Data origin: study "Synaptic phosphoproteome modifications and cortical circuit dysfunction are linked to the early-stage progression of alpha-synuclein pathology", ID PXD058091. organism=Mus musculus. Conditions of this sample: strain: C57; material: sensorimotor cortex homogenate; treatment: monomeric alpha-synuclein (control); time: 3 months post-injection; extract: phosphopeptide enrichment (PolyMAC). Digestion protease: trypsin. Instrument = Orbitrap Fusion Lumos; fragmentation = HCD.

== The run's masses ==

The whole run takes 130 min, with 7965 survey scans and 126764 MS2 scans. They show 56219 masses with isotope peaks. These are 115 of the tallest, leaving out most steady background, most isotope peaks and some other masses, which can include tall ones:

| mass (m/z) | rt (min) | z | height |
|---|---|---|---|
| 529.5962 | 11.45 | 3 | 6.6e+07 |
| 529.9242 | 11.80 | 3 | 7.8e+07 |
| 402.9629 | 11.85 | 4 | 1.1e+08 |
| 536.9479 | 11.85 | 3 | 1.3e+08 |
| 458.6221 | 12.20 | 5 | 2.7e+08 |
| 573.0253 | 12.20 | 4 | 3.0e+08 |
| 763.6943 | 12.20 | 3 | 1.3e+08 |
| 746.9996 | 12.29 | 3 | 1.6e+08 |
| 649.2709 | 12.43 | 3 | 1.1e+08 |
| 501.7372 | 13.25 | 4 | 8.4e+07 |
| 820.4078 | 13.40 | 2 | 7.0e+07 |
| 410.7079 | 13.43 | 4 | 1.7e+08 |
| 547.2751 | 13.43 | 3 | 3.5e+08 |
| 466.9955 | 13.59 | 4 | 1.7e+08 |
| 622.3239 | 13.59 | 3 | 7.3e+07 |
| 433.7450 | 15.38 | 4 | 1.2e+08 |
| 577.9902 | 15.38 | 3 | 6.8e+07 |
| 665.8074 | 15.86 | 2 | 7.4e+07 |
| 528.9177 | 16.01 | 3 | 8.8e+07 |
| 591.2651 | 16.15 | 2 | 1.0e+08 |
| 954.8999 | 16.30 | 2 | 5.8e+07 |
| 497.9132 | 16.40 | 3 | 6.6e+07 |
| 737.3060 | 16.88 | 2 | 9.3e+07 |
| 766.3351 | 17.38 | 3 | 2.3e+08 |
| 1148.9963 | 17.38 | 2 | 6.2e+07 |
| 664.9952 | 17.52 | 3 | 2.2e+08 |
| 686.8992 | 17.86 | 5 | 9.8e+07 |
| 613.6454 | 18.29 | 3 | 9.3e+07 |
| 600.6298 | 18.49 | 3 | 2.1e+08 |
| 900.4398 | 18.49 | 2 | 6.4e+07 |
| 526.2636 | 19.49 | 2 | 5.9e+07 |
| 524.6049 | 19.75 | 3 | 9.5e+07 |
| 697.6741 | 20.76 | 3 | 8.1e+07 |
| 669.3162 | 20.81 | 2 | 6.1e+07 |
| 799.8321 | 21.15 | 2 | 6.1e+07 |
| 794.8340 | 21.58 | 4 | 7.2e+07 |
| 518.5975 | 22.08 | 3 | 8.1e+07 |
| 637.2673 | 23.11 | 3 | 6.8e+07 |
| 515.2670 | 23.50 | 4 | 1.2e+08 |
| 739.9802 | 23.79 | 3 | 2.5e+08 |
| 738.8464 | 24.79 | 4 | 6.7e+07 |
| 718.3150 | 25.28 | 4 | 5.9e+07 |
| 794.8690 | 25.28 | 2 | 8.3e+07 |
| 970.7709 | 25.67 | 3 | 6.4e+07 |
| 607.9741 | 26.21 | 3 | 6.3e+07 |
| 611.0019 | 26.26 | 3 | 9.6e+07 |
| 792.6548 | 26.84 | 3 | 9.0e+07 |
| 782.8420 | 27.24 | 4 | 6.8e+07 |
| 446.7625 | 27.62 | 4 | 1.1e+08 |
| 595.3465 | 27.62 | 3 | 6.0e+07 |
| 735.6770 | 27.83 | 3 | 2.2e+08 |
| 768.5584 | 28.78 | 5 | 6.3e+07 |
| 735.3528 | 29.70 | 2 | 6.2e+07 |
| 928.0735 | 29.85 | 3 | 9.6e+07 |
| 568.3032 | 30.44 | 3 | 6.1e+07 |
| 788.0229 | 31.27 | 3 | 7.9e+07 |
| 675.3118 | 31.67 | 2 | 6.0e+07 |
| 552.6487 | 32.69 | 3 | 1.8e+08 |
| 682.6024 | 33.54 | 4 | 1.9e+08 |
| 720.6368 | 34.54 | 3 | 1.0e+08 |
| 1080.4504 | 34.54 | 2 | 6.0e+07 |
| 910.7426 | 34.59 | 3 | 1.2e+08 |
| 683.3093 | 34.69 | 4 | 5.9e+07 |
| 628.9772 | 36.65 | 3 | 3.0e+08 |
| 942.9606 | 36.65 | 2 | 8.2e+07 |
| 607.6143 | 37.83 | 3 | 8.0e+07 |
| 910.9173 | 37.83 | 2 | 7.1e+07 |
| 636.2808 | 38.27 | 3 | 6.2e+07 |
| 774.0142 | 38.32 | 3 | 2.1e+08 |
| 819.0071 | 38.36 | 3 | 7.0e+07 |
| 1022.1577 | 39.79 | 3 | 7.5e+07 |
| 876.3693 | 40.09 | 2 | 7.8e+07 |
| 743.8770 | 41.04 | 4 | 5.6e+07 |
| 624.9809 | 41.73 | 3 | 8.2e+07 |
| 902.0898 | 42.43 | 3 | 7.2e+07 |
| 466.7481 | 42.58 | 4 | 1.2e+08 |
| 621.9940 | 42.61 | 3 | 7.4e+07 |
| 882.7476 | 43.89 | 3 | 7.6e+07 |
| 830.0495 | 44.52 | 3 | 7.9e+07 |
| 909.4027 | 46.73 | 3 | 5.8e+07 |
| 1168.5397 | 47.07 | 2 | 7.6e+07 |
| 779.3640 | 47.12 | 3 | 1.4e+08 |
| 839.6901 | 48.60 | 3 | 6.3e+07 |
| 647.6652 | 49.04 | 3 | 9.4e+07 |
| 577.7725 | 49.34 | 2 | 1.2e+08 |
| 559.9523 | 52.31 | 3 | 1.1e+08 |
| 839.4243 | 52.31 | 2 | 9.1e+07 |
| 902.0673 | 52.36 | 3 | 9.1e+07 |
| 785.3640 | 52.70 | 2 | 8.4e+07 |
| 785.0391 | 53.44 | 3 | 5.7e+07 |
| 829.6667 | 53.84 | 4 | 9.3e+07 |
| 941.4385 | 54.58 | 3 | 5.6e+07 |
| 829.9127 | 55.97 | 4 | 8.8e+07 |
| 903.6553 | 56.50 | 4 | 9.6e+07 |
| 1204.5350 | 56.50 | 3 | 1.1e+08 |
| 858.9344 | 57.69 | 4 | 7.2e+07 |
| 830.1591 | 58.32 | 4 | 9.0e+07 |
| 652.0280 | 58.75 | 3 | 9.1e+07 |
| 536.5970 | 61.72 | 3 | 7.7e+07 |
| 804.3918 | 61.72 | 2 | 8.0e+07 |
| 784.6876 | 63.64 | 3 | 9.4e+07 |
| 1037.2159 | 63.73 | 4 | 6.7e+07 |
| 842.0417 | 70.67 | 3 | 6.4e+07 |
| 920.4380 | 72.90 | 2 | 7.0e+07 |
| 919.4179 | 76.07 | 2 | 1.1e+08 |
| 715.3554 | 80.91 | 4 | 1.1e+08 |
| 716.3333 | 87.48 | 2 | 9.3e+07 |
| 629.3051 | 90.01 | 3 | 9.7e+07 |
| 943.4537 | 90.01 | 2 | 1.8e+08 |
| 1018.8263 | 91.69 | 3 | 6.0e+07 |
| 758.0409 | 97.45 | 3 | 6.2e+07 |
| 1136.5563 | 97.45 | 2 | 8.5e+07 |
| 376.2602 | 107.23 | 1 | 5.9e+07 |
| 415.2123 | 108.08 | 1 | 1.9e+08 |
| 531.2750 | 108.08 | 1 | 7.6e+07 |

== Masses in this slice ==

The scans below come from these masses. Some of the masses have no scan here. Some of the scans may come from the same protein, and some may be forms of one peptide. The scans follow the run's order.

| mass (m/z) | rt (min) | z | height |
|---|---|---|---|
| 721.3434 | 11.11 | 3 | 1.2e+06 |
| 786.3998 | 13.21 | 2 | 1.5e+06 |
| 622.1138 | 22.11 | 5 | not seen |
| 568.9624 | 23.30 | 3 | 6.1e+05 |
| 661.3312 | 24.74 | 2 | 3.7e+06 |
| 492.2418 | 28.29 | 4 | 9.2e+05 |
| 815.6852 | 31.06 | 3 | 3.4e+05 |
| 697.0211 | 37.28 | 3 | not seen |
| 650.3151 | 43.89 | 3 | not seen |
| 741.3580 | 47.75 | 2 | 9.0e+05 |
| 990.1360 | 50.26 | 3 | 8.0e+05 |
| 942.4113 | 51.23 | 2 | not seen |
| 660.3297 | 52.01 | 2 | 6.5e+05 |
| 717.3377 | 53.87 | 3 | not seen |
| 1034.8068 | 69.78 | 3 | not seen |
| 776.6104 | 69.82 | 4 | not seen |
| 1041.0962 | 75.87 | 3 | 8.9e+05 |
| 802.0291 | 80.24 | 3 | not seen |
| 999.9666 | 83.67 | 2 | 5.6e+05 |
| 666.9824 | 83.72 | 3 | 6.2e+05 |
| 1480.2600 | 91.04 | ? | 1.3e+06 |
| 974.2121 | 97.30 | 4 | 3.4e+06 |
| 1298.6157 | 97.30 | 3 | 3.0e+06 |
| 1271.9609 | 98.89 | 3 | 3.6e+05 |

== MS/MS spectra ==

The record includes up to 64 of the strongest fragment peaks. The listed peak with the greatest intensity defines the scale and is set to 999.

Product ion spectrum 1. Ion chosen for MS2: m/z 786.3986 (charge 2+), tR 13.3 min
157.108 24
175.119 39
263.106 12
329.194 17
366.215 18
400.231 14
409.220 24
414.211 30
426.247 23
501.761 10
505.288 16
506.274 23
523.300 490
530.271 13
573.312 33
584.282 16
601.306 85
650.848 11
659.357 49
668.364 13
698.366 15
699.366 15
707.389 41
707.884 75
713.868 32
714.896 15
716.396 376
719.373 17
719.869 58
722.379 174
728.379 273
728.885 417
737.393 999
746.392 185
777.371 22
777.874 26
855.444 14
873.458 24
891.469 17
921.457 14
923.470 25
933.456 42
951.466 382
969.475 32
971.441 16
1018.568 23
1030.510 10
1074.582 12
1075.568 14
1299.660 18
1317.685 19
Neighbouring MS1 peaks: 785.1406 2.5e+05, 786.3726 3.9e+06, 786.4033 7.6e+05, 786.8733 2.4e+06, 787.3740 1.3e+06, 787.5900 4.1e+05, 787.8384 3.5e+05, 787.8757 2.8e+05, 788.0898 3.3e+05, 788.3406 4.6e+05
Fragment annotation: none
Top candidate: no peptide assigned

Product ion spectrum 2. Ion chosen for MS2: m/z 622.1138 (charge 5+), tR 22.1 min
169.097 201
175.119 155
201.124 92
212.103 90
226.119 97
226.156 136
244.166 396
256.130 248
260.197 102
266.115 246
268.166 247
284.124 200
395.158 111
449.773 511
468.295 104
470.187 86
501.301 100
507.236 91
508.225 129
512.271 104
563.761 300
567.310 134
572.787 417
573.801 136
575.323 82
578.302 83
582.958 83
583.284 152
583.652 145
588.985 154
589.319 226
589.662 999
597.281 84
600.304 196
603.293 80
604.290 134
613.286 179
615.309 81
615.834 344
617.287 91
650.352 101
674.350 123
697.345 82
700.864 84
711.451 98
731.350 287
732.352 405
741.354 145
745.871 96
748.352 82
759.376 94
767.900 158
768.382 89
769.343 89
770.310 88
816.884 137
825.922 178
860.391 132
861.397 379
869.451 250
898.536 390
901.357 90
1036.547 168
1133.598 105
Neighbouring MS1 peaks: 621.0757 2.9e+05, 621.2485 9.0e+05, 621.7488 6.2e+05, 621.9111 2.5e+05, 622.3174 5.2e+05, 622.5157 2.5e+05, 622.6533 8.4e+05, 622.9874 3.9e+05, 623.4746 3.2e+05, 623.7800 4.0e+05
Fragment annotation: none
Top candidate: none found

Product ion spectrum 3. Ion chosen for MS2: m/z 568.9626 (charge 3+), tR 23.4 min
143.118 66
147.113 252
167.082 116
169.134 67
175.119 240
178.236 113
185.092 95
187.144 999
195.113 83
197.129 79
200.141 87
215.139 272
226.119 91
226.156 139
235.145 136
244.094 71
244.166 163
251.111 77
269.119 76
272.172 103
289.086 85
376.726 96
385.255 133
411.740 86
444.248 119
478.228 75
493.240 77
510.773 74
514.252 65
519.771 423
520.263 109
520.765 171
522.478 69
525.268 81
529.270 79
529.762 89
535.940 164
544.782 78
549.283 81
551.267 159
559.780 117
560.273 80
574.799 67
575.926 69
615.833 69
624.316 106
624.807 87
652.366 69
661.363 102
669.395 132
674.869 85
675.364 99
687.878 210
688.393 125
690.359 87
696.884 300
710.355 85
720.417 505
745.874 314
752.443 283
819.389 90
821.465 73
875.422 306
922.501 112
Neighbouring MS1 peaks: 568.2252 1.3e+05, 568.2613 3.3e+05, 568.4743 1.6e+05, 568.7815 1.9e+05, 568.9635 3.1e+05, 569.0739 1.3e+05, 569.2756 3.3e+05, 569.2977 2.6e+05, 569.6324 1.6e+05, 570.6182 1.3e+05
Fragment annotation: 147.11 = y1, 187.14 = a2, 197.13 = b2-H2O, 215.14 = b2, 226.16 = y2-H2O, 244.09 = internal AGD, 244.17 = y2, 376.73 = y7++, 444.25 = internal DVKT, 574.80 = y10++, 661.36 = y13-H3PO4++, 696.88 = y14-H3PO4++, 710.36 = y13++, 745.87 = y14++, 752.44 = y7, 821.47 = y8-H3PO4, 922.50 = y9-H3PO4
Top candidate: TLAGDVKTS[+79.9663]PPRSAPK [95%]

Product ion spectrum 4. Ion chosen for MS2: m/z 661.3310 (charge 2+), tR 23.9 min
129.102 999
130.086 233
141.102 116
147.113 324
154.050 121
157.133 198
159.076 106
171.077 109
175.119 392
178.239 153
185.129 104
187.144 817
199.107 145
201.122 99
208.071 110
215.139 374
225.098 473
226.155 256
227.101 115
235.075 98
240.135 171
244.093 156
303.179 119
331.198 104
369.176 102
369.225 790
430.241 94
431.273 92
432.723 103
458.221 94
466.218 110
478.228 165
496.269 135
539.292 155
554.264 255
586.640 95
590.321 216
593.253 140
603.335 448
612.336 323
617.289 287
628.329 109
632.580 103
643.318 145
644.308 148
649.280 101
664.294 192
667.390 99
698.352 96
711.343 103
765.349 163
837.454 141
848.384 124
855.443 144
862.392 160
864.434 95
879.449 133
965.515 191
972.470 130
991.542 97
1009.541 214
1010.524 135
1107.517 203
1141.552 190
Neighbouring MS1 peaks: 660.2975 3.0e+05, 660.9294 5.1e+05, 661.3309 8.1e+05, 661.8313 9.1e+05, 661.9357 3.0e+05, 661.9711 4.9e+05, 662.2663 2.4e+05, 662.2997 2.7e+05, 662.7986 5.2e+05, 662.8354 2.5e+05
Compared with scan 3, the neutral mass is about 383.22 Da lighter. Recurring here: scan 3's b2. Shifted by that mass, divided by the ion's charge: that scan's y7 to 369.23 (y3 here), y14++ to 554.26 (y10++ here).
Fragment annotation: 175.12 = y1, 187.14 = a2, 215.14 = b2, 244.09 = internal AGD, 369.23 = y3, 432.72 = y7++, 458.22 = b5, 554.26 = y10++, 612.34 = precursor-H3PO4++, 864.43 = y7, 1009.54 = y10-H3PO4, 1107.52 = y10
Top candidate: TLAGDVKTS[+79.9663]PPR [80%]; else TLAGDVKT[+79.9663]SPPR [10%]
The site of the modification is ambiguous.

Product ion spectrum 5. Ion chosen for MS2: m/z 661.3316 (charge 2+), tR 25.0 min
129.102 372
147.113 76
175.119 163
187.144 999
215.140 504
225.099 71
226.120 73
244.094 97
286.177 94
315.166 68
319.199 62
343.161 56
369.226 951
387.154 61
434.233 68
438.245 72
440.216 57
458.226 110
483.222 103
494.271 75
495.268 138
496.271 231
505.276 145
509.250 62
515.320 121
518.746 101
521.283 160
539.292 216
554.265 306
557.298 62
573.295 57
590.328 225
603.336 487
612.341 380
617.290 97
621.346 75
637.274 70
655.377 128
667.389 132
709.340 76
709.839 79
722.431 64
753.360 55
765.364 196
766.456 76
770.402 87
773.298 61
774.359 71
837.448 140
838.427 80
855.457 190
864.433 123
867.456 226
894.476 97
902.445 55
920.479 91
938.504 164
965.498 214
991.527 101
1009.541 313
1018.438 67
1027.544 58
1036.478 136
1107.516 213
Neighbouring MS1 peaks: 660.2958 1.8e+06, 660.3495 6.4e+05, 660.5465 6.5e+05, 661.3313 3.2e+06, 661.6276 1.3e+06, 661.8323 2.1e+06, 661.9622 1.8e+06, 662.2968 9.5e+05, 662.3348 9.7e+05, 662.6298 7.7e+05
Against scan 3, this peptide measures about 383.22 Da lighter. Shared peaks include that scan's b2. Shifted by that mass, divided by the ion's charge: scan 3's y7 to 369.23 (y3 here), y13++ to 518.75 (y9++ here), y14++ to 554.27 (y10++ here).
Fragment annotation: 175.12 = y1, 187.14 = a2, 215.14 = b2, 244.09 = internal AGD, 286.18 = b3, 343.16 = internal AGDV, 369.23 = y3, 438.25 = y4-H3PO4, 440.22 = b5-H2O, 458.23 = b5, 505.28 = y10-H3PO4++, 518.75 = y9++, 554.27 = y10++, 557.30 = b6, 612.34 = precursor-H3PO4++, 637.27 = y5, 765.36 = y6, 766.46 = y7-H3PO4, 855.46 = b9-H3PO4, 864.43 = y7, 938.50 = y9-H3PO4, 1009.54 = y10-H3PO4, 1036.48 = y9, 1107.52 = y10
Top candidate: TLAGDVKTS[+79.9663]PPR [98%]

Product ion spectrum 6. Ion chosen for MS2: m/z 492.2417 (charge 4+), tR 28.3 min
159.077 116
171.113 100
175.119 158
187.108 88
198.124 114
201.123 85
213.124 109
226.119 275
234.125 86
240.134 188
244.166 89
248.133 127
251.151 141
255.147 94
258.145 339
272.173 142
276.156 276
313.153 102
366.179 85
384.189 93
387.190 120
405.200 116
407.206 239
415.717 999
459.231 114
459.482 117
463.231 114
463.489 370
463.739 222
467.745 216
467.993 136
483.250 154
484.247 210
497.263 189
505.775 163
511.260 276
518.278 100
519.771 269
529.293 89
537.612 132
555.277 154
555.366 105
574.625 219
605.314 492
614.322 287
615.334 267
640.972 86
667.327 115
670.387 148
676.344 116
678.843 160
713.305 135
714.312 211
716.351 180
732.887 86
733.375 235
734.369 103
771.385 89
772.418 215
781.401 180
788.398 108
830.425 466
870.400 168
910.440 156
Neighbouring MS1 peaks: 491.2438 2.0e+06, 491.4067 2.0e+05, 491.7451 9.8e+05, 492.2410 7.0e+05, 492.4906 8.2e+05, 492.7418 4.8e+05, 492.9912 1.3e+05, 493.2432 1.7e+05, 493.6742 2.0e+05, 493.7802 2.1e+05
Fragment annotation: 198.12 = internal PQ-CO, 201.12 = internal SI, 226.12 = internal PQ, 240.13 = b2-H2O, 251.15 = internal IH, 258.15 = b2, 276.16 = y2, 313.15 = internal PQS, 384.19 = b4-H3PO4, 387.19 = y3-H2O, 405.20 = y3, 407.21 = y7-NH3++, 415.72 = y7++, 467.75 = precursor-H3PO4++++, 467.99 = precursor-H3PO4++++ 13C, 484.25 = y8++, 518.28 = y4, 519.77 = b9-H3PO4++, 555.28 = internal PQSIE, 605.31 = y5, 614.32 = y10++, 678.84 = y11++, 716.35 = y6-NH3, 733.38 = y6, 788.40 = b7-H3PO4, 830.43 = y7
Top candidate: KEGS[+79.9663]KEFIHPQSIEEK [99%]

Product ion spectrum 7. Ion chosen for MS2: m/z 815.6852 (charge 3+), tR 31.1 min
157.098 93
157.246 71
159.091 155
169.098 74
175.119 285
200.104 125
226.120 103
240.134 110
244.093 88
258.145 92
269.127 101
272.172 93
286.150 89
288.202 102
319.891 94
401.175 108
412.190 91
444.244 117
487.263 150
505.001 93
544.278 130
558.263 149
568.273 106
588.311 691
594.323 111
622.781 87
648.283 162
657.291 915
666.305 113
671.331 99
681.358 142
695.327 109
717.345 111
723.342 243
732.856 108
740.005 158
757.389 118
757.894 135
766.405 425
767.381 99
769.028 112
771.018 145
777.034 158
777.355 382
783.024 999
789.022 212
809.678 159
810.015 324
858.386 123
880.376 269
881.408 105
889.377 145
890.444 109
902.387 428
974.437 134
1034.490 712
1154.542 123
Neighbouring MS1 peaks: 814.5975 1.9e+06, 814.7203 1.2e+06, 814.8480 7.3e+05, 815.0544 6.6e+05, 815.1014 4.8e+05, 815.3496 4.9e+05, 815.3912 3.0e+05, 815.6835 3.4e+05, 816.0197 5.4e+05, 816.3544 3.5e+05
Fragment annotation: 175.12 = y1, 240.13 = internal SGL-H2O, 258.15 = internal SGL, 269.13 = b2-NH3, 286.15 = b2, 401.18 = b3, 487.26 = y4, 558.26 = b10++, 588.31 = y5, 622.78 = b11++, 657.29 = b12-H3PO4++, 723.34 = y13-H3PO4++, 783.02 = precursor-H3PO4+++, 809.68 = precursor-H2O+++, 810.02 = precursor-NH3+++, 880.38 = b16-H3PO4++, 902.39 = b8, 1034.49 = y9
Top candidate: ERDSGLEDGRES[+79.9663]PSFDTPSQR [90%]

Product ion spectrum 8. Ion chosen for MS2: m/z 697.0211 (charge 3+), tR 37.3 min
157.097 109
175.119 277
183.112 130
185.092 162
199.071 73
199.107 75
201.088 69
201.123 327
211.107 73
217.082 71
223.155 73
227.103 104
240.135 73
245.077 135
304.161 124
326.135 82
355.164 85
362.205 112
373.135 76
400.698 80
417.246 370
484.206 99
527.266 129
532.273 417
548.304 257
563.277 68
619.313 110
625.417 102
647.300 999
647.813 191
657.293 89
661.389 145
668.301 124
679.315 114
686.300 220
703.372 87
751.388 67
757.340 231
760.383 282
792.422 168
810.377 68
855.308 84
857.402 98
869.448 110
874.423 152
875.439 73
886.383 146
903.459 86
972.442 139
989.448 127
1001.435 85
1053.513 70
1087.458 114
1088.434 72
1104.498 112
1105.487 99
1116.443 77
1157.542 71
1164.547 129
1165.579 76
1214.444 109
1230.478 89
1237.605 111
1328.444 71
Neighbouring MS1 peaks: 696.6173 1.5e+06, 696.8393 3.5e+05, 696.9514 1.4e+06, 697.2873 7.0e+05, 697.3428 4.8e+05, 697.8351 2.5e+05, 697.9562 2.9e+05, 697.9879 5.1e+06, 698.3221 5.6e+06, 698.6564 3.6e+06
Fragment annotation: 157.10 = a2, 185.09 = b2, 625.42 = y5, 751.39 = y13++, 792.42 = y6
Top candidate: SPSDLSPESPVLSS[+79.9663]PPKRK via the M+1 peak [30%]; else SPSDLSPES[+79.9663]PVLSSPPKRK via the M+1 peak [10%]; else SPSDLSPESPVLS[+79.9663]SPPKRK via the M+1 peak [5%]; else something unlisted [55%]
The site of the modification is ambiguous.

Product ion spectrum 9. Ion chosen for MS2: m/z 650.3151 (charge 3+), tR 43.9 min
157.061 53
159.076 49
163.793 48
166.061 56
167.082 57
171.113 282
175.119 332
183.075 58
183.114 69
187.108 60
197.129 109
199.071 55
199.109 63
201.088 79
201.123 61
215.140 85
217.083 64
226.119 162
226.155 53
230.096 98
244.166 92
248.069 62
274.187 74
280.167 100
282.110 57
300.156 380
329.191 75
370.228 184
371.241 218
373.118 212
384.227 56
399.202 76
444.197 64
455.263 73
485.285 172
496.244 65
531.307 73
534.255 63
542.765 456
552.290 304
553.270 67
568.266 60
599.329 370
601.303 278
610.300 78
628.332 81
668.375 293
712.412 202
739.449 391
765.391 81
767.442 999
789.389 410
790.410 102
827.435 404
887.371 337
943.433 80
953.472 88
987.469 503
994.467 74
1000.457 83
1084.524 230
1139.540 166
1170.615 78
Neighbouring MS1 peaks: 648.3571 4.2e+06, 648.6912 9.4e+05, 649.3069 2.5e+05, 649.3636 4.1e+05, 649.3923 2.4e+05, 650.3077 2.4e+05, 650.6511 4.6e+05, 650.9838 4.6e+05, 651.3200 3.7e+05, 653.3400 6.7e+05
Fragment annotation: 175.12 = y1, 197.13 = internal VP, 274.19 = y2, 371.24 = y3, 373.12 = internal PC[+57.0215]D, 384.23 = b7-H3PO4++, 485.29 = y4, 534.26 = y9-NH3++, 542.77 = y9++, 599.33 = y5, 668.38 = b6-H3PO4, 712.41 = y6, 767.44 = b7-H3PO4, 789.39 = b14-H3PO4++, 827.44 = y7, 987.47 = y8, 1084.52 = y9
Top candidate: LVRTES[+79.9663]VPC[+57.0215]DINNPVR [65%]; else LVRT[+79.9663]ESVPC[+57.0215]DINNPVR [30%]
The site of the modification is ambiguous.

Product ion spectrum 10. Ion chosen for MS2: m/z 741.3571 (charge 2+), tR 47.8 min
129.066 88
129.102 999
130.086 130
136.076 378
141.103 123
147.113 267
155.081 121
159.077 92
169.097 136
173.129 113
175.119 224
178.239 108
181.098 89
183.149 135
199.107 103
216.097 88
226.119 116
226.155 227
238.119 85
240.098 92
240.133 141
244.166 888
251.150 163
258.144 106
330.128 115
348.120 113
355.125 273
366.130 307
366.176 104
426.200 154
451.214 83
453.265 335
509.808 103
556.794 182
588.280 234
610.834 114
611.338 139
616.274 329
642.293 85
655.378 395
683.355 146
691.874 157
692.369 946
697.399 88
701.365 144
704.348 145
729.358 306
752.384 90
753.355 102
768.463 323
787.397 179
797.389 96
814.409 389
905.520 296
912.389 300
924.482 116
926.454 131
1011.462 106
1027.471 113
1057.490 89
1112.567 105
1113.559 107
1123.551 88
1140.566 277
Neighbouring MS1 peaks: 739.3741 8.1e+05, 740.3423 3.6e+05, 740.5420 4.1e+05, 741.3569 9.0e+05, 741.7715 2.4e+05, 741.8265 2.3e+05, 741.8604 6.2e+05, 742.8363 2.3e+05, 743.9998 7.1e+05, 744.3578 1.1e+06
Fragment annotation: 129.10 = y1-H2O, 130.09 = y1-NH3, 136.08 = imm. Y, 147.11 = y1, 216.10 = internal SQ, 226.16 = y2-H2O, 244.17 = y2, 251.15 = internal LH, 348.12 = b3-H2O, 366.13 = b3, 366.18 = internal DLH, 453.27 = y8-H3PO4++, 509.81 = y9-H3PO4++, 588.28 = a5, 610.83 = y11-H3PO4++, 611.34 = y11-H3PO4++ 13C, 616.27 = b5, 655.38 = y6-H3PO4, 692.37 = precursor-H3PO4++, 701.37 = a6, 729.36 = b6, 753.36 = y6, 768.46 = y7-H3PO4, 905.52 = y8-H3PO4, 1140.57 = b10-H3PO4
Top candidate: YSDLHISQT[+79.9663]LPK [50%]; else YSDLHIS[+79.9663]QTLPK [45%]
The site of the modification is ambiguous.

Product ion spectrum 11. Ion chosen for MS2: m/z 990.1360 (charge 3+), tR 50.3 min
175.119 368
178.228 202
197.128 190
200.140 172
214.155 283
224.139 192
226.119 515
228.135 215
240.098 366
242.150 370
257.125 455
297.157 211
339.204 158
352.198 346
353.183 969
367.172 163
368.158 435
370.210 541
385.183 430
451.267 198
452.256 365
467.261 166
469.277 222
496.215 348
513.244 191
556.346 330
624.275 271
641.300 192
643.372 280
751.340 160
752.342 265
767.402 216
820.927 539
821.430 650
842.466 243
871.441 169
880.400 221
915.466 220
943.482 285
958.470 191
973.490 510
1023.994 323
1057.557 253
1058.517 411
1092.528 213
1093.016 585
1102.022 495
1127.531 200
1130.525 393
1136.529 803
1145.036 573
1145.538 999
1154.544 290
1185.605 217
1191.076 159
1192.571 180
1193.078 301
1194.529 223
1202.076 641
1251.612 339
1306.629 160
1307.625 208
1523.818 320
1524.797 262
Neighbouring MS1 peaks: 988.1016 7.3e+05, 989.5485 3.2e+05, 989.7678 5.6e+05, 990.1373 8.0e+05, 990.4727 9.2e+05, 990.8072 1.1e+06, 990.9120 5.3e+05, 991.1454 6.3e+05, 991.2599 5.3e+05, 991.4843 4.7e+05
Fragment annotation: 240.10 = b2-NH3, 257.13 = b2, 367.17 = b3-H2O, 368.16 = b3-NH3, 385.18 = b3, 496.22 = b4-NH3, 513.24 = b4, 624.28 = b5-NH3, 641.30 = b5, 751.34 = b6-H2O, 752.34 = b6-NH3, 880.40 = b7-NH3, 1136.53 = b9-NH3, 1307.63 = y23-H3PO4++
Top candidate: QQQQQQQQQQQQQQQHSAVLAVSPS[+79.9663] [45%]; else QQQQQQQQQQQQQQQHSAVLAVS[+79.9663]PS [5%]; else QQQQQQQQQQQQQQQHS[+79.9663]AVLAVSPS [5%]; else something unlisted [45%]
The site of the modification is ambiguous.

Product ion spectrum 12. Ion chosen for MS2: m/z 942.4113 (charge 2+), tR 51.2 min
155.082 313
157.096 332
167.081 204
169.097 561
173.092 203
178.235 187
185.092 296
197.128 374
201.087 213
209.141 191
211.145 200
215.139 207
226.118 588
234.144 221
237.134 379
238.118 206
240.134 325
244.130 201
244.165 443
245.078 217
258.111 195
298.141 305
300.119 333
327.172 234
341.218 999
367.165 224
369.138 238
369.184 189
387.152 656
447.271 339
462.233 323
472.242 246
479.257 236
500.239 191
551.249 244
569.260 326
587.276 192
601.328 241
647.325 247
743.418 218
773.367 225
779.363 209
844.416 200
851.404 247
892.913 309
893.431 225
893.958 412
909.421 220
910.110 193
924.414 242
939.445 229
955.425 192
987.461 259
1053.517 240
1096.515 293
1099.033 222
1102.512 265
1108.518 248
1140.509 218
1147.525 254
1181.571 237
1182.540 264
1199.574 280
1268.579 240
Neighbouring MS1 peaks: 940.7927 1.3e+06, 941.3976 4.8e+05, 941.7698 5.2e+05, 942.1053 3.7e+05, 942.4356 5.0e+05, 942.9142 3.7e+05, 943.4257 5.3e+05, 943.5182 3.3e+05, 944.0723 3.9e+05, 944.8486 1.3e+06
Fragment annotation: 157.10 = a2, 167.08 = b2-H2O, 185.09 = b2, 244.13 = a3, 244.17 = y2, 300.12 = internal PSD, 341.22 = y3, 369.14 = b4-H2O, 387.15 = b4, 472.24 = a5, 500.24 = b5, 569.26 = b6-H2O, 587.28 = b6, 893.43 = precursor-H3PO4++, 1102.51 = y10-H3PO4, 1199.57 = y11-H3PO4
Top candidate: SPSDLSPES[+79.9663]PVLSS[+79.9663]PPK [60%]; else SPSDLSPES[+79.9663]PVLS[+79.9663]SPPK [15%]; else SPSDLSPESPVLS[+79.9663]S[+79.9663]PPK [10%]; else something unlisted [15%]
The site of the modification is ambiguous.

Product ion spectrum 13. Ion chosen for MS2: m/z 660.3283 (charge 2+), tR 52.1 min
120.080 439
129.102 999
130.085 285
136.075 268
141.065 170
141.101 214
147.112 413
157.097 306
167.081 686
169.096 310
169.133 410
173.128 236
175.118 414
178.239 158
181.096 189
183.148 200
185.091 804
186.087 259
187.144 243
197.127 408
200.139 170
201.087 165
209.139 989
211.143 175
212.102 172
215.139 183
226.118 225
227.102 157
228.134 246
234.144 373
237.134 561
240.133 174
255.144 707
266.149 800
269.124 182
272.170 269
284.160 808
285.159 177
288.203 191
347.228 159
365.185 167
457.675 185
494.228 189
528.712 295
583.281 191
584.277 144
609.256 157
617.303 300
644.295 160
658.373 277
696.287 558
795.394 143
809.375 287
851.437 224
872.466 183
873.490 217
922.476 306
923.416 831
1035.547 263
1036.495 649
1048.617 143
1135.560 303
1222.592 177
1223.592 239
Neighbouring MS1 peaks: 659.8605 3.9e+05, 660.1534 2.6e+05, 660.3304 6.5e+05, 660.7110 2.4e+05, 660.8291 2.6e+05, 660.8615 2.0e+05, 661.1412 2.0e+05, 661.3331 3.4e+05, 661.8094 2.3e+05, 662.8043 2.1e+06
Fragment annotation: 129.10 = y1-H2O, 130.09 = y1-NH3, 147.11 = y1, 157.10 = a2, 167.08 = b2-H2O, 185.09 = b2, 234.14 = y2, 266.15 = b3-H2O, 284.16 = b3, 365.19 = y3, 494.23 = y4, 609.26 = y5, 696.29 = y6, 809.38 = y7, 923.42 = y8, 1036.50 = y9, 1135.56 = y10, 1222.59 = y11, 1223.59 = y11 13C
Top candidate: PSVINISDEMSK [99%]

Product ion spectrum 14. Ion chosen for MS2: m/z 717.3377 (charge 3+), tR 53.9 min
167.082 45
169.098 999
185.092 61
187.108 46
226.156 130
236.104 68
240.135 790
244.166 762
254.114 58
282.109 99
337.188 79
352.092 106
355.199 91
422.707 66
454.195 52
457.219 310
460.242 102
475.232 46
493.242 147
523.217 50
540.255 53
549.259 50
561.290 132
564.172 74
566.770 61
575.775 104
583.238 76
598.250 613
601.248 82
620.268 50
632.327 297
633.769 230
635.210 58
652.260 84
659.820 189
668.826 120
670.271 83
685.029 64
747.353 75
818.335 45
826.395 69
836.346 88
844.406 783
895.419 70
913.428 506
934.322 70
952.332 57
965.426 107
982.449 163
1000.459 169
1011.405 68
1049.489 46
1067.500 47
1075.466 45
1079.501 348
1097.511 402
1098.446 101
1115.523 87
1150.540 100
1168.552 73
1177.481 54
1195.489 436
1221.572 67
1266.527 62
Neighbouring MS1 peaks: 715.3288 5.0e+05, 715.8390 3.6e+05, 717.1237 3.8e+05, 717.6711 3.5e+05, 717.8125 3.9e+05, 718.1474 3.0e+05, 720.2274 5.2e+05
Fragment annotation: 457.22 = b7++, 540.26 = b9-H2O++, 549.26 = b9++, 575.78 = b10-H2O++, 895.42 = b7-H2O, 913.43 = b7, 982.45 = b8-H2O, 1000.46 = b8, 1079.50 = b9-H2O, 1097.51 = b9, 1150.54 = b10-H2O, 1168.55 = b10
Top candidate: RMYIHPDSPATGEQWM[+15.9949]SK [60%]; else something unlisted [40%]

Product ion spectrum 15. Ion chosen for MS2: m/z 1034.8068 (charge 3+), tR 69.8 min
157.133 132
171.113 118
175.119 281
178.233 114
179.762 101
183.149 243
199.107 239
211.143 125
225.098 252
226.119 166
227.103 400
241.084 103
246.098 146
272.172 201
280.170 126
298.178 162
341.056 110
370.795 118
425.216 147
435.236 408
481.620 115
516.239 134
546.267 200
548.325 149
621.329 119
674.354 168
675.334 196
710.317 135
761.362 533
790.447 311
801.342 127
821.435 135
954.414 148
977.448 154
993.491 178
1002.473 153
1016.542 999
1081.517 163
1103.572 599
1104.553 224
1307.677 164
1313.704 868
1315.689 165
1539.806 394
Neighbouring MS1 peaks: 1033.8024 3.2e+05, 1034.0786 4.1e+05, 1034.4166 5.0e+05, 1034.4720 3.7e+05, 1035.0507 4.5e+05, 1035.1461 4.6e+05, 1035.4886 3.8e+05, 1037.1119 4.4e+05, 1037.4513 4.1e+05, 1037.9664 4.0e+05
Fragment annotation: 157.13 = a2, 175.12 = y1, 272.17 = y2, 298.18 = internal PLS, 548.33 = y4, 621.33 = internal PEPLSP, 790.45 = y6, 1016.54 = y8, 1103.57 = y9, 1313.70 = y11, 1539.81 = y13
Top candidate: ALQSHSS[+79.9663]PEC[+57.0215]KEEPEPLSPELEYIPR [45%]; else ALQSHS[+79.9663]SPEC[+57.0215]KEEPEPLSPELEYIPR [25%]; else ALQS[+79.9663]HSSPEC[+57.0215]KEEPEPLSPELEYIPR [20%]
The site of the modification is ambiguous.

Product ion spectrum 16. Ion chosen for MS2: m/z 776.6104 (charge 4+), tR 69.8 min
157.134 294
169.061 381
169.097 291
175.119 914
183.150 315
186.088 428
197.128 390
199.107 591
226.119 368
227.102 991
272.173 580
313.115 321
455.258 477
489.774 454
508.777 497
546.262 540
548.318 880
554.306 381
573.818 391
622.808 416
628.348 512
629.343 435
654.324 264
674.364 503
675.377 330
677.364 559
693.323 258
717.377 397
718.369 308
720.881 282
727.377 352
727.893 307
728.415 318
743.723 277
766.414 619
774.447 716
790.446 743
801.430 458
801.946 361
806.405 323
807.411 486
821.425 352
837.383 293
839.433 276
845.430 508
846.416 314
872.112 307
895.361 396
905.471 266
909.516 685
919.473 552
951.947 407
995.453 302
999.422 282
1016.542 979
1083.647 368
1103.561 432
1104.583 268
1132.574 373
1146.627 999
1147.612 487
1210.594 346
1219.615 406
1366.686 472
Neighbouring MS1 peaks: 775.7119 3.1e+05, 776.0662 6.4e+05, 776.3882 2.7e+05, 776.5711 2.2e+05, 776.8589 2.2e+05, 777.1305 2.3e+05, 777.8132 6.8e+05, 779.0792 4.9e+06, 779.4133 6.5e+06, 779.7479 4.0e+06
Fragment annotation: 157.13 = a2, 175.12 = y1, 272.17 = y2, 508.78 = y8++, 548.32 = y4, 677.36 = y5, 693.32 = b7-H3PO4, 790.45 = y6, 895.36 = b15++, 1016.54 = y8, 1103.56 = y9
Top candidate: ALQSHSS[+79.9663]PEC[+57.0215]KEEPEPLSPELEYIPR via the M+1 peak [60%]; else ALQSHS[+79.9663]SPEC[+57.0215]KEEPEPLSPELEYIPR via the M+1 peak [15%]; else ALQS[+79.9663]HSSPEC[+57.0215]KEEPEPLSPELEYIPR via the M+1 peak [15%]
The site of the modification is ambiguous.

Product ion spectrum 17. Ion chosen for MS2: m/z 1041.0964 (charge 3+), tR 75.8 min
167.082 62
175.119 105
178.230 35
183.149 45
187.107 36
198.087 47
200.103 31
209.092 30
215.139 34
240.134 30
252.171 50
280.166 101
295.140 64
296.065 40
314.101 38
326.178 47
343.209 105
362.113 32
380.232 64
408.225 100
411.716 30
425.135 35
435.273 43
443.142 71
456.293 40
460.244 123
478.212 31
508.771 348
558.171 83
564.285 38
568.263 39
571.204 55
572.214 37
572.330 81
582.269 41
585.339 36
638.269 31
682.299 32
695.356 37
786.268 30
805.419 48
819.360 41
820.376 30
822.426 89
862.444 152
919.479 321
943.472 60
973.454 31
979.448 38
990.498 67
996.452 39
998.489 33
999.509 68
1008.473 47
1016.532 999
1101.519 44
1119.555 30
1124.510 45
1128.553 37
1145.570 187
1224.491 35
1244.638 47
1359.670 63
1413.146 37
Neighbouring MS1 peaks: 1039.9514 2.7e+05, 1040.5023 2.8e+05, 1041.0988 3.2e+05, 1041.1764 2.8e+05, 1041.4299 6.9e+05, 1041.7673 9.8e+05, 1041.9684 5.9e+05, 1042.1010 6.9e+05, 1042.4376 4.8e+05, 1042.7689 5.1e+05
Fragment annotation: 175.12 = y1, 198.09 = b3-H3PO4, 295.14 = b4-H3PO4, 296.07 = b3, 362.11 = internal C[+57.0215]NS, 408.23 = b5-H3PO4, 411.72 = y6++, 435.27 = y3, 460.24 = y7++, 508.77 = y8++, 564.29 = y9-H2O++, 572.33 = y4, 582.27 = internal PPSYH, 682.30 = b7-H3PO4, 695.36 = internal PPSYHL, 822.43 = y6, 919.48 = y7, 996.45 = b10-H3PO4, 999.51 = y8-NH3, 1016.53 = y8, 1124.51 = b11-H3PO4, 1128.55 = y9-NH3, 1145.57 = y9, 1244.64 = y10, 1359.67 = y11
Top candidate: AGS[+79.9663]PLC[+57.0215]NSNLQDS[+79.9663]EEDVEPPSYHLFR [90%]; else AGS[+79.9663]PLC[+57.0215]NS[+79.9663]NLQDSEEDVEPPSYHLFR [5%]
The site of the modification is ambiguous.

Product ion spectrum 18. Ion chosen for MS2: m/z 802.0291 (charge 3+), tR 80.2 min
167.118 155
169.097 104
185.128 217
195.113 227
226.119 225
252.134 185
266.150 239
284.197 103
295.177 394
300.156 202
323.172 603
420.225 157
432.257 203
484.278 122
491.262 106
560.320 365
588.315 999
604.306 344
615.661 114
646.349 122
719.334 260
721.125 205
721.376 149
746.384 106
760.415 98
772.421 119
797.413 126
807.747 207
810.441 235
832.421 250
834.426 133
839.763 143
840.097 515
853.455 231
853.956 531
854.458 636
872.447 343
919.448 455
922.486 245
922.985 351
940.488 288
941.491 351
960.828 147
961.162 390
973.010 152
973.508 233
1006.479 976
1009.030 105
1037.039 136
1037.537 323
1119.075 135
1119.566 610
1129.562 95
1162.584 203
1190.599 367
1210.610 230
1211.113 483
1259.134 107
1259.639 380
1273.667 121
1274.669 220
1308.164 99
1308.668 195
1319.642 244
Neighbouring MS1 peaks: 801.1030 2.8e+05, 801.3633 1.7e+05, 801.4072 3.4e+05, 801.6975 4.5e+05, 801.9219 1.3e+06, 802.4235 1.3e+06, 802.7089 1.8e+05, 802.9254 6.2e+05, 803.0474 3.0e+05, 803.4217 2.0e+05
Fragment annotation: 266.15 = y5++, 588.32 = y6
Top candidate: DVLGSEREQHLGC[+57.0215]GT[+79.9663]PGLEGGR [35%]; else DVLGS[+79.9663]EREQHLGC[+57.0215]GTPGLEGGR [20%]; else something unlisted [45%]
The site of the modification is ambiguous.
Likely also present: LAVEALSSLDGDLSGR, 2+, precursor 801.92. Ions: 185.13 = b2, 284.20 = b3, 432.26 = y4, 484.28 = b5, 604.31 = y6, 719.33 = y7, 832.42 = y8, 919.45 = y9, 1006.48 = y10, 1119.57 = y11, 1190.60 = y12, 1319.64 = y13

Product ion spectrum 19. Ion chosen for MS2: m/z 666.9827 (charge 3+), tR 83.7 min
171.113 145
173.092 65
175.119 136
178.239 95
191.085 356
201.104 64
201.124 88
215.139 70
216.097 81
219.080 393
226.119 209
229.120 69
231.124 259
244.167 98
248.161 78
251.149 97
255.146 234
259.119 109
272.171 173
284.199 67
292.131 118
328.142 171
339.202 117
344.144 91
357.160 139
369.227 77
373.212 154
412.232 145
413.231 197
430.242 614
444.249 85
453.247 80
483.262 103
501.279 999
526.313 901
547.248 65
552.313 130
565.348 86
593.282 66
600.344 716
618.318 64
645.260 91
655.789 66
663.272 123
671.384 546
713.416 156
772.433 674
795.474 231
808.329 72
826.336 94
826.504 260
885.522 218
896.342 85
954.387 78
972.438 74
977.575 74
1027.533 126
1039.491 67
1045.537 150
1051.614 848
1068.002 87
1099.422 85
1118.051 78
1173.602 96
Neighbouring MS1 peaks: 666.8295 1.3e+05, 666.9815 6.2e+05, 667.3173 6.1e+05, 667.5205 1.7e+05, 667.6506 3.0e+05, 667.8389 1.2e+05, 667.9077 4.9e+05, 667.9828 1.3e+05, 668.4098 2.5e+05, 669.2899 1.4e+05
Fragment annotation: 173.09 = internal TA, 175.12 = y1, 191.09 = a2, 201.12 = internal ID-CO, 215.14 = internal LT, 219.08 = b2, 229.12 = internal ID, 255.15 = y2-NH3, 272.17 = y2, 292.13 = internal YQ, 344.14 = internal IDD, 412.23 = y4-H2O, 430.24 = y4, 483.26 = y5-H2O, 501.28 = y5, 600.34 = y6, 645.26 = b6-H2O, 663.27 = b6, 671.38 = y7, 772.43 = y8, 808.33 = b7-H2O, 826.34 = b7, 885.52 = y9, 954.39 = b8, 1027.53 = y10-H2O, 1045.54 = y10, 1173.60 = y11
Top candidate: SMIDDTYQC[+57.0215]LTAVAGTPR [99%]
Likely also present: GLIPQLIGVAPEK, 2+, precursor 667.91. Ions: 171.11 = b2, 284.20 = b3, 444.25 = y4, 713.42 = y7, 826.50 = y8, 1051.61 = y10

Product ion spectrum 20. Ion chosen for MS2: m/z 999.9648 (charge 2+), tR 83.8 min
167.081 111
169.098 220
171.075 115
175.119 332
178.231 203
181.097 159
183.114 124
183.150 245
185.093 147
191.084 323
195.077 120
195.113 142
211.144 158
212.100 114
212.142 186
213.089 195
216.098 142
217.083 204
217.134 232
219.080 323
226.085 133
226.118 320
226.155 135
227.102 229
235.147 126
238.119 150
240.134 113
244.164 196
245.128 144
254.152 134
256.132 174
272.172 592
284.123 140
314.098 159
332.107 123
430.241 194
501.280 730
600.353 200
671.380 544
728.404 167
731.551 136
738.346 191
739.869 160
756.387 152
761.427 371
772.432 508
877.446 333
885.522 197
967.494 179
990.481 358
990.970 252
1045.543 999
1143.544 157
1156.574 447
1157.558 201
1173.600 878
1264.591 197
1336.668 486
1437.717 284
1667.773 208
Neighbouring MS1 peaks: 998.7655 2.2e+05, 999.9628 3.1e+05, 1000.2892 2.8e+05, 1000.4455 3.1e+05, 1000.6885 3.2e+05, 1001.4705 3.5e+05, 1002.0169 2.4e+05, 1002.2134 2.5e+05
Same neutral mass as scan 19, at another charge and at about the same time. Recurring here: that scan's y4, y5, y6, y7, y8, y9, y10 and y11.
Fragment annotation: 175.12 = y1, 191.08 = a2, 217.08 = internal DT, 219.08 = b2, 272.17 = y2, 314.10 = internal DDT-H2O, 332.11 = internal DDT, 430.24 = y4, 501.28 = y5, 600.35 = y6, 671.38 = y7, 772.43 = y8, 885.52 = y9, 990.97 = precursor-H2O++, 1045.54 = y10, 1156.57 = y11-NH3, 1173.60 = y11, 1336.67 = y12, 1437.72 = y13, 1667.77 = y15
Top candidate: SMIDDTYQC[+57.0215]LTAVAGTPR [99%]

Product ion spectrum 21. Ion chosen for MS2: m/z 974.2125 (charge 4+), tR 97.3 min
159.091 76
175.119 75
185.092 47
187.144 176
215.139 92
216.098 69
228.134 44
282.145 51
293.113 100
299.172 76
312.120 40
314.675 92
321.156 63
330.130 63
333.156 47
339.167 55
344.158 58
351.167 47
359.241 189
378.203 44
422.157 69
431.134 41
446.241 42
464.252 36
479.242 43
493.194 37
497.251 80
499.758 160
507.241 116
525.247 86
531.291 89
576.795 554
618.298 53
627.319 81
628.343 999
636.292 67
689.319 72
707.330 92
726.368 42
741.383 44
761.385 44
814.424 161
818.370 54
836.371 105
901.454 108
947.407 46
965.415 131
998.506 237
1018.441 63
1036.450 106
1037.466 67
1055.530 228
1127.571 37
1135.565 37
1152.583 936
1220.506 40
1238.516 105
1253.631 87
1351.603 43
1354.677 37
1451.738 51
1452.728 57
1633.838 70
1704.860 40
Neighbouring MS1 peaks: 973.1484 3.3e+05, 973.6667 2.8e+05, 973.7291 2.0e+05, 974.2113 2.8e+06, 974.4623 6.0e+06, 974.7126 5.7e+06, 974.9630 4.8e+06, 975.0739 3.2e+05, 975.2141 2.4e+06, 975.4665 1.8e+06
Fragment annotation: 159.09 = imm. W, 175.12 = y1, 185.09 = internal PS, 187.14 = a2, 215.14 = b2, 216.10 = internal SQ, 228.13 = internal QV, 293.11 = internal YE, 299.17 = internal QVA, 312.12 = internal EEA-H2O, 314.68 = y6++, 330.13 = internal EEA, 339.17 = internal PGPS, 344.16 = internal SQQ, 359.24 = y3, 378.20 = b3, 422.16 = internal YEE, 493.19 = internal YEEA, 499.76 = y9++, 525.25 = internal PGPSW, 531.29 = y5, 576.80 = y11++, 627.32 = y12++, 628.34 = y6, 636.29 = b5, 689.32 = b6-H2O, 707.33 = b6, 726.37 = y14++, 814.42 = y7, 836.37 = b7, 901.45 = y8, 947.41 = b8-H2O, 965.42 = b8, 998.51 = y9, 1018.44 = b9-H2O, 1036.45 = b9, 1055.53 = y10, 1135.57 = y11-NH3, 1152.58 = y11, 1220.51 = b11-H2O, 1238.52 = b11, 1253.63 = y12, 1351.60 = b12, 1354.68 = y13, 1451.74 = y14, 1633.84 = y16-H3PO4
Top candidate: TLYEEAEEASDISQQVANLAIS[+79.9663]PTTPGPSWPGDALR [90%]; else TLYEEAEEASDIS[+79.9663]QQVANLAISPTTPGPSWPGDALR [5%]
The site of the modification is ambiguous.

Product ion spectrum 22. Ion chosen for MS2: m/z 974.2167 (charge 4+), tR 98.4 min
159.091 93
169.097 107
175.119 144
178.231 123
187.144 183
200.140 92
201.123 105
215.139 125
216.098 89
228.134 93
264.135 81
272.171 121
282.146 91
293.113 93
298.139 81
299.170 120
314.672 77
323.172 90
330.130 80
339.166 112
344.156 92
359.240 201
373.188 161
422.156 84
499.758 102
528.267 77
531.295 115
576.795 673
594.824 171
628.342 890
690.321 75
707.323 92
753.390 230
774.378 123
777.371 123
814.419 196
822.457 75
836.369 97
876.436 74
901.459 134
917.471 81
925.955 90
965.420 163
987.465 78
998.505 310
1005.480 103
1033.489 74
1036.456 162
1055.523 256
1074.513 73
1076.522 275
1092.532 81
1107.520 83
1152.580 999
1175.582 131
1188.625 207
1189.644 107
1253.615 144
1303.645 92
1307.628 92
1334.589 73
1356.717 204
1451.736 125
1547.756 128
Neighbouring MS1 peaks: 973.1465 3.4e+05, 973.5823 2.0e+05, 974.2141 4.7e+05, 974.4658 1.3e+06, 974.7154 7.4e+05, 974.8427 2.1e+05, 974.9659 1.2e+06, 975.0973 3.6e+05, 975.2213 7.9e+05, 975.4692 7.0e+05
Fragment annotation: 159.09 = imm. W, 175.12 = y1, 187.14 = a2, 200.14 = internal QV-CO, 201.12 = internal IS, 215.14 = b2, 228.13 = internal QV, 293.11 = internal YE, 299.17 = internal QVA, 314.67 = y6++, 330.13 = internal EEA, 339.17 = internal PGPS, 359.24 = y3, 422.16 = internal YEE, 499.76 = y9++, 528.27 = y10++, 531.30 = y5, 576.80 = y11++, 628.34 = y6, 707.32 = b6, 814.42 = y7, 836.37 = b7, 901.46 = y8, 965.42 = b8, 998.51 = y9, 1036.46 = b9, 1055.52 = y10, 1152.58 = y11, 1188.63 = y23++, 1253.62 = y12, 1451.74 = y14
Top candidate: TLYEEAEEASDIS[+79.9663]QQVANLAISPTTPGPSWPGDALR [35%]; else TLYEEAEEASDISQQVANLAIS[+79.9663]PTTPGPSWPGDALR [30%]; else TLYEEAEEAS[+79.9663]DISQQVANLAISPTTPGPSWPGDALR [20%]
The site of the modification is ambiguous.

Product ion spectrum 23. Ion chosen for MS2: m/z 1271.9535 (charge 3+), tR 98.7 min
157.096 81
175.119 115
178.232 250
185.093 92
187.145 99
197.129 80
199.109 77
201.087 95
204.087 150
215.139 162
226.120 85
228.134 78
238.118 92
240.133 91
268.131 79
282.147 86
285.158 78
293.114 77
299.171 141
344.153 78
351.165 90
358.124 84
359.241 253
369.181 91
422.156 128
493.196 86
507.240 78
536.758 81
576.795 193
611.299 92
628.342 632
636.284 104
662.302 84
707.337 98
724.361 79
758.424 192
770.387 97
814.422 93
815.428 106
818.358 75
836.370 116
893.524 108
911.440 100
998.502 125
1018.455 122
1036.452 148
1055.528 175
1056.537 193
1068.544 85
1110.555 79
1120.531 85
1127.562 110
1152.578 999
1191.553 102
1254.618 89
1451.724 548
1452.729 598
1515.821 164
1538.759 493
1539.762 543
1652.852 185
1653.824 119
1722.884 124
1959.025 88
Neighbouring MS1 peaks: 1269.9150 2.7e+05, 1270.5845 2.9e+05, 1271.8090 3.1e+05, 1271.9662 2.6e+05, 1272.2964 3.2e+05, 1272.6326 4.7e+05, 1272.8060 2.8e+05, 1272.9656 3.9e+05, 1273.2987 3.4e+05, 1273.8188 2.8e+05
Compared with scan 21, the neutral mass is about 79.98 Da lighter. Shared peaks include that scan's y3, y6, y7, y9, y10, y11, y11++ and y14.
Fragment annotation: 157.10 = internal SP-CO, 175.12 = y1, 185.09 = internal SP, 187.15 = a2, 197.13 = b2-H2O, 199.11 = internal PT, 201.09 = internal EA, 215.14 = b2, 228.13 = internal QV, 285.16 = internal VAN, 293.11 = internal YE, 299.17 = internal QVA, 359.24 = y3, 422.16 = internal YEE, 493.20 = internal YEEA, 507.24 = b4, 576.80 = y11++, 628.34 = y6, 636.28 = b5, 707.34 = b6, 814.42 = y7, 818.36 = b7-H2O, 836.37 = b7, 998.50 = y9, 1036.45 = b9, 1055.53 = y10, 1056.54 = y10 13C, 1152.58 = y11, 1451.72 = y14, 1452.73 = y14 13C, 1538.76 = y15, 1539.76 = y15 13C, 1722.88 = y17
Top candidate: TLYEEAEEASDISQQVANLAISPTTPGPSWPGDALR [90%]

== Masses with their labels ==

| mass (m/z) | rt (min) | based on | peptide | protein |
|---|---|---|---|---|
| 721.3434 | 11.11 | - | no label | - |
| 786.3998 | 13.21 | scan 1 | no label | - |
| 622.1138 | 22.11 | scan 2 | no label | - |
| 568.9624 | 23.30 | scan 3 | TLAGDVKTS[+79.9663]PPRSAPK | Aktip |
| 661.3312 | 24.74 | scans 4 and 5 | TLAGDVKTS[+79.9663]PPR | Aktip |
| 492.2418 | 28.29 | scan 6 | KEGS[+79.9663]KEFIHPQSIEEK | Ate1 |
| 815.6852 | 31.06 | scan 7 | ERDSGLEDGRES[+79.9663]PSFDTPSQR | Slc4a10 |
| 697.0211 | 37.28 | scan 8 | SPSDLSPESPVLSS[+79.9663]PPKRK via the M+1 peak (only a guess) | Stmn3, if the peptide is right |
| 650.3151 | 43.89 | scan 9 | LVRTES[+79.9663]VPC[+57.0215]DINNPVR (site uncertain) | Ksr2 |
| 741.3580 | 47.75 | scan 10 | YSDLHISQT[+79.9663]LPK (site uncertain) | Ksr2 |
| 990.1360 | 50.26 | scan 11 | QQQQQQQQQQQQQQQHSAVLAVSPS[+79.9663] (only a guess) | Kmt2d, if the peptide is right |
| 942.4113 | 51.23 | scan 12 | SPSDLSPES[+79.9663]PVLSS[+79.9663]PPK (site uncertain) | Stmn3 |
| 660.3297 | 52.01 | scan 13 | PSVINISDEMSK | Slc4a10 |
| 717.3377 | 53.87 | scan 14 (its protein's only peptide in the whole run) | RMYIHPDSPATGEQWM[+15.9949]SK (uncertain) | Tbx3, if the peptide is right (rests on one peptide) |
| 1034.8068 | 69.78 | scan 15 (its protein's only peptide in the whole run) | ALQSHSS[+79.9663]PEC[+57.0215]KEEPEPLSPELEYIPR (site uncertain) | Pnkd (rests on one peptide) |
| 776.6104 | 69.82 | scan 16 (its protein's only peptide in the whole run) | ALQSHSS[+79.9663]PEC[+57.0215]KEEPEPLSPELEYIPR via the M+1 peak (site uncertain) | Pnkd (rests on one peptide) |
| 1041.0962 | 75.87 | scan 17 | AGS[+79.9663]PLC[+57.0215]NSNLQDS[+79.9663]EEDVEPPSYHLFR (site uncertain) | Arhgap35 |
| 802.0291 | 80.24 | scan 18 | DVLGSEREQHLGC[+57.0215]GT[+79.9663]PGLEGGR (only a guess) | Kmt2d, if the peptide is right |
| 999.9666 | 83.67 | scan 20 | SMIDDTYQC[+57.0215]LTAVAGTPR | Ncdn |
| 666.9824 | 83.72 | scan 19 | SMIDDTYQC[+57.0215]LTAVAGTPR | Ncdn |
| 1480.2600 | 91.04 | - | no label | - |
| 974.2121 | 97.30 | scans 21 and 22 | TLYEEAEEASDISQQVANLAIS[+79.9663]PTTPGPSWPGDALR (site uncertain) | Ncdn |
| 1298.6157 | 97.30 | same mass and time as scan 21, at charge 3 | TLYEEAEEASDISQQVANLAIS[+79.9663]PTTPGPSWPGDALR (site uncertain) | Ncdn |
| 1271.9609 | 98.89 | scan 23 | TLYEEAEEASDISQQVANLAISPTTPGPSWPGDALR | Ncdn |

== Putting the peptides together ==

- Scans 3, 4 and 5: 2 peptides of AKT-interacting protein (Aktip, Q64362). These scans cover residues 22-37 of its 292 residues.
- Scans 7 and 13: 2 peptides of Sodium-driven chloride bicarbonate exchanger (Slc4a10, Q5DTL9). These scans cover residues 78-98 and 1079-1090 of its 1118 residues.
- Scans 9 and 10: 2 peptides of Kinase suppressor of Ras 2 (Ksr2, Q3UVC0). These scans cover residues 470-485 and 490-501 of its 951 residues.
- Scans 19, 20, 21, 22 and 23: 2 peptides of Neurochondrin (Ncdn, Q9Z0E0). These scans cover residues 150-167 and 427-462 of its 729 residues.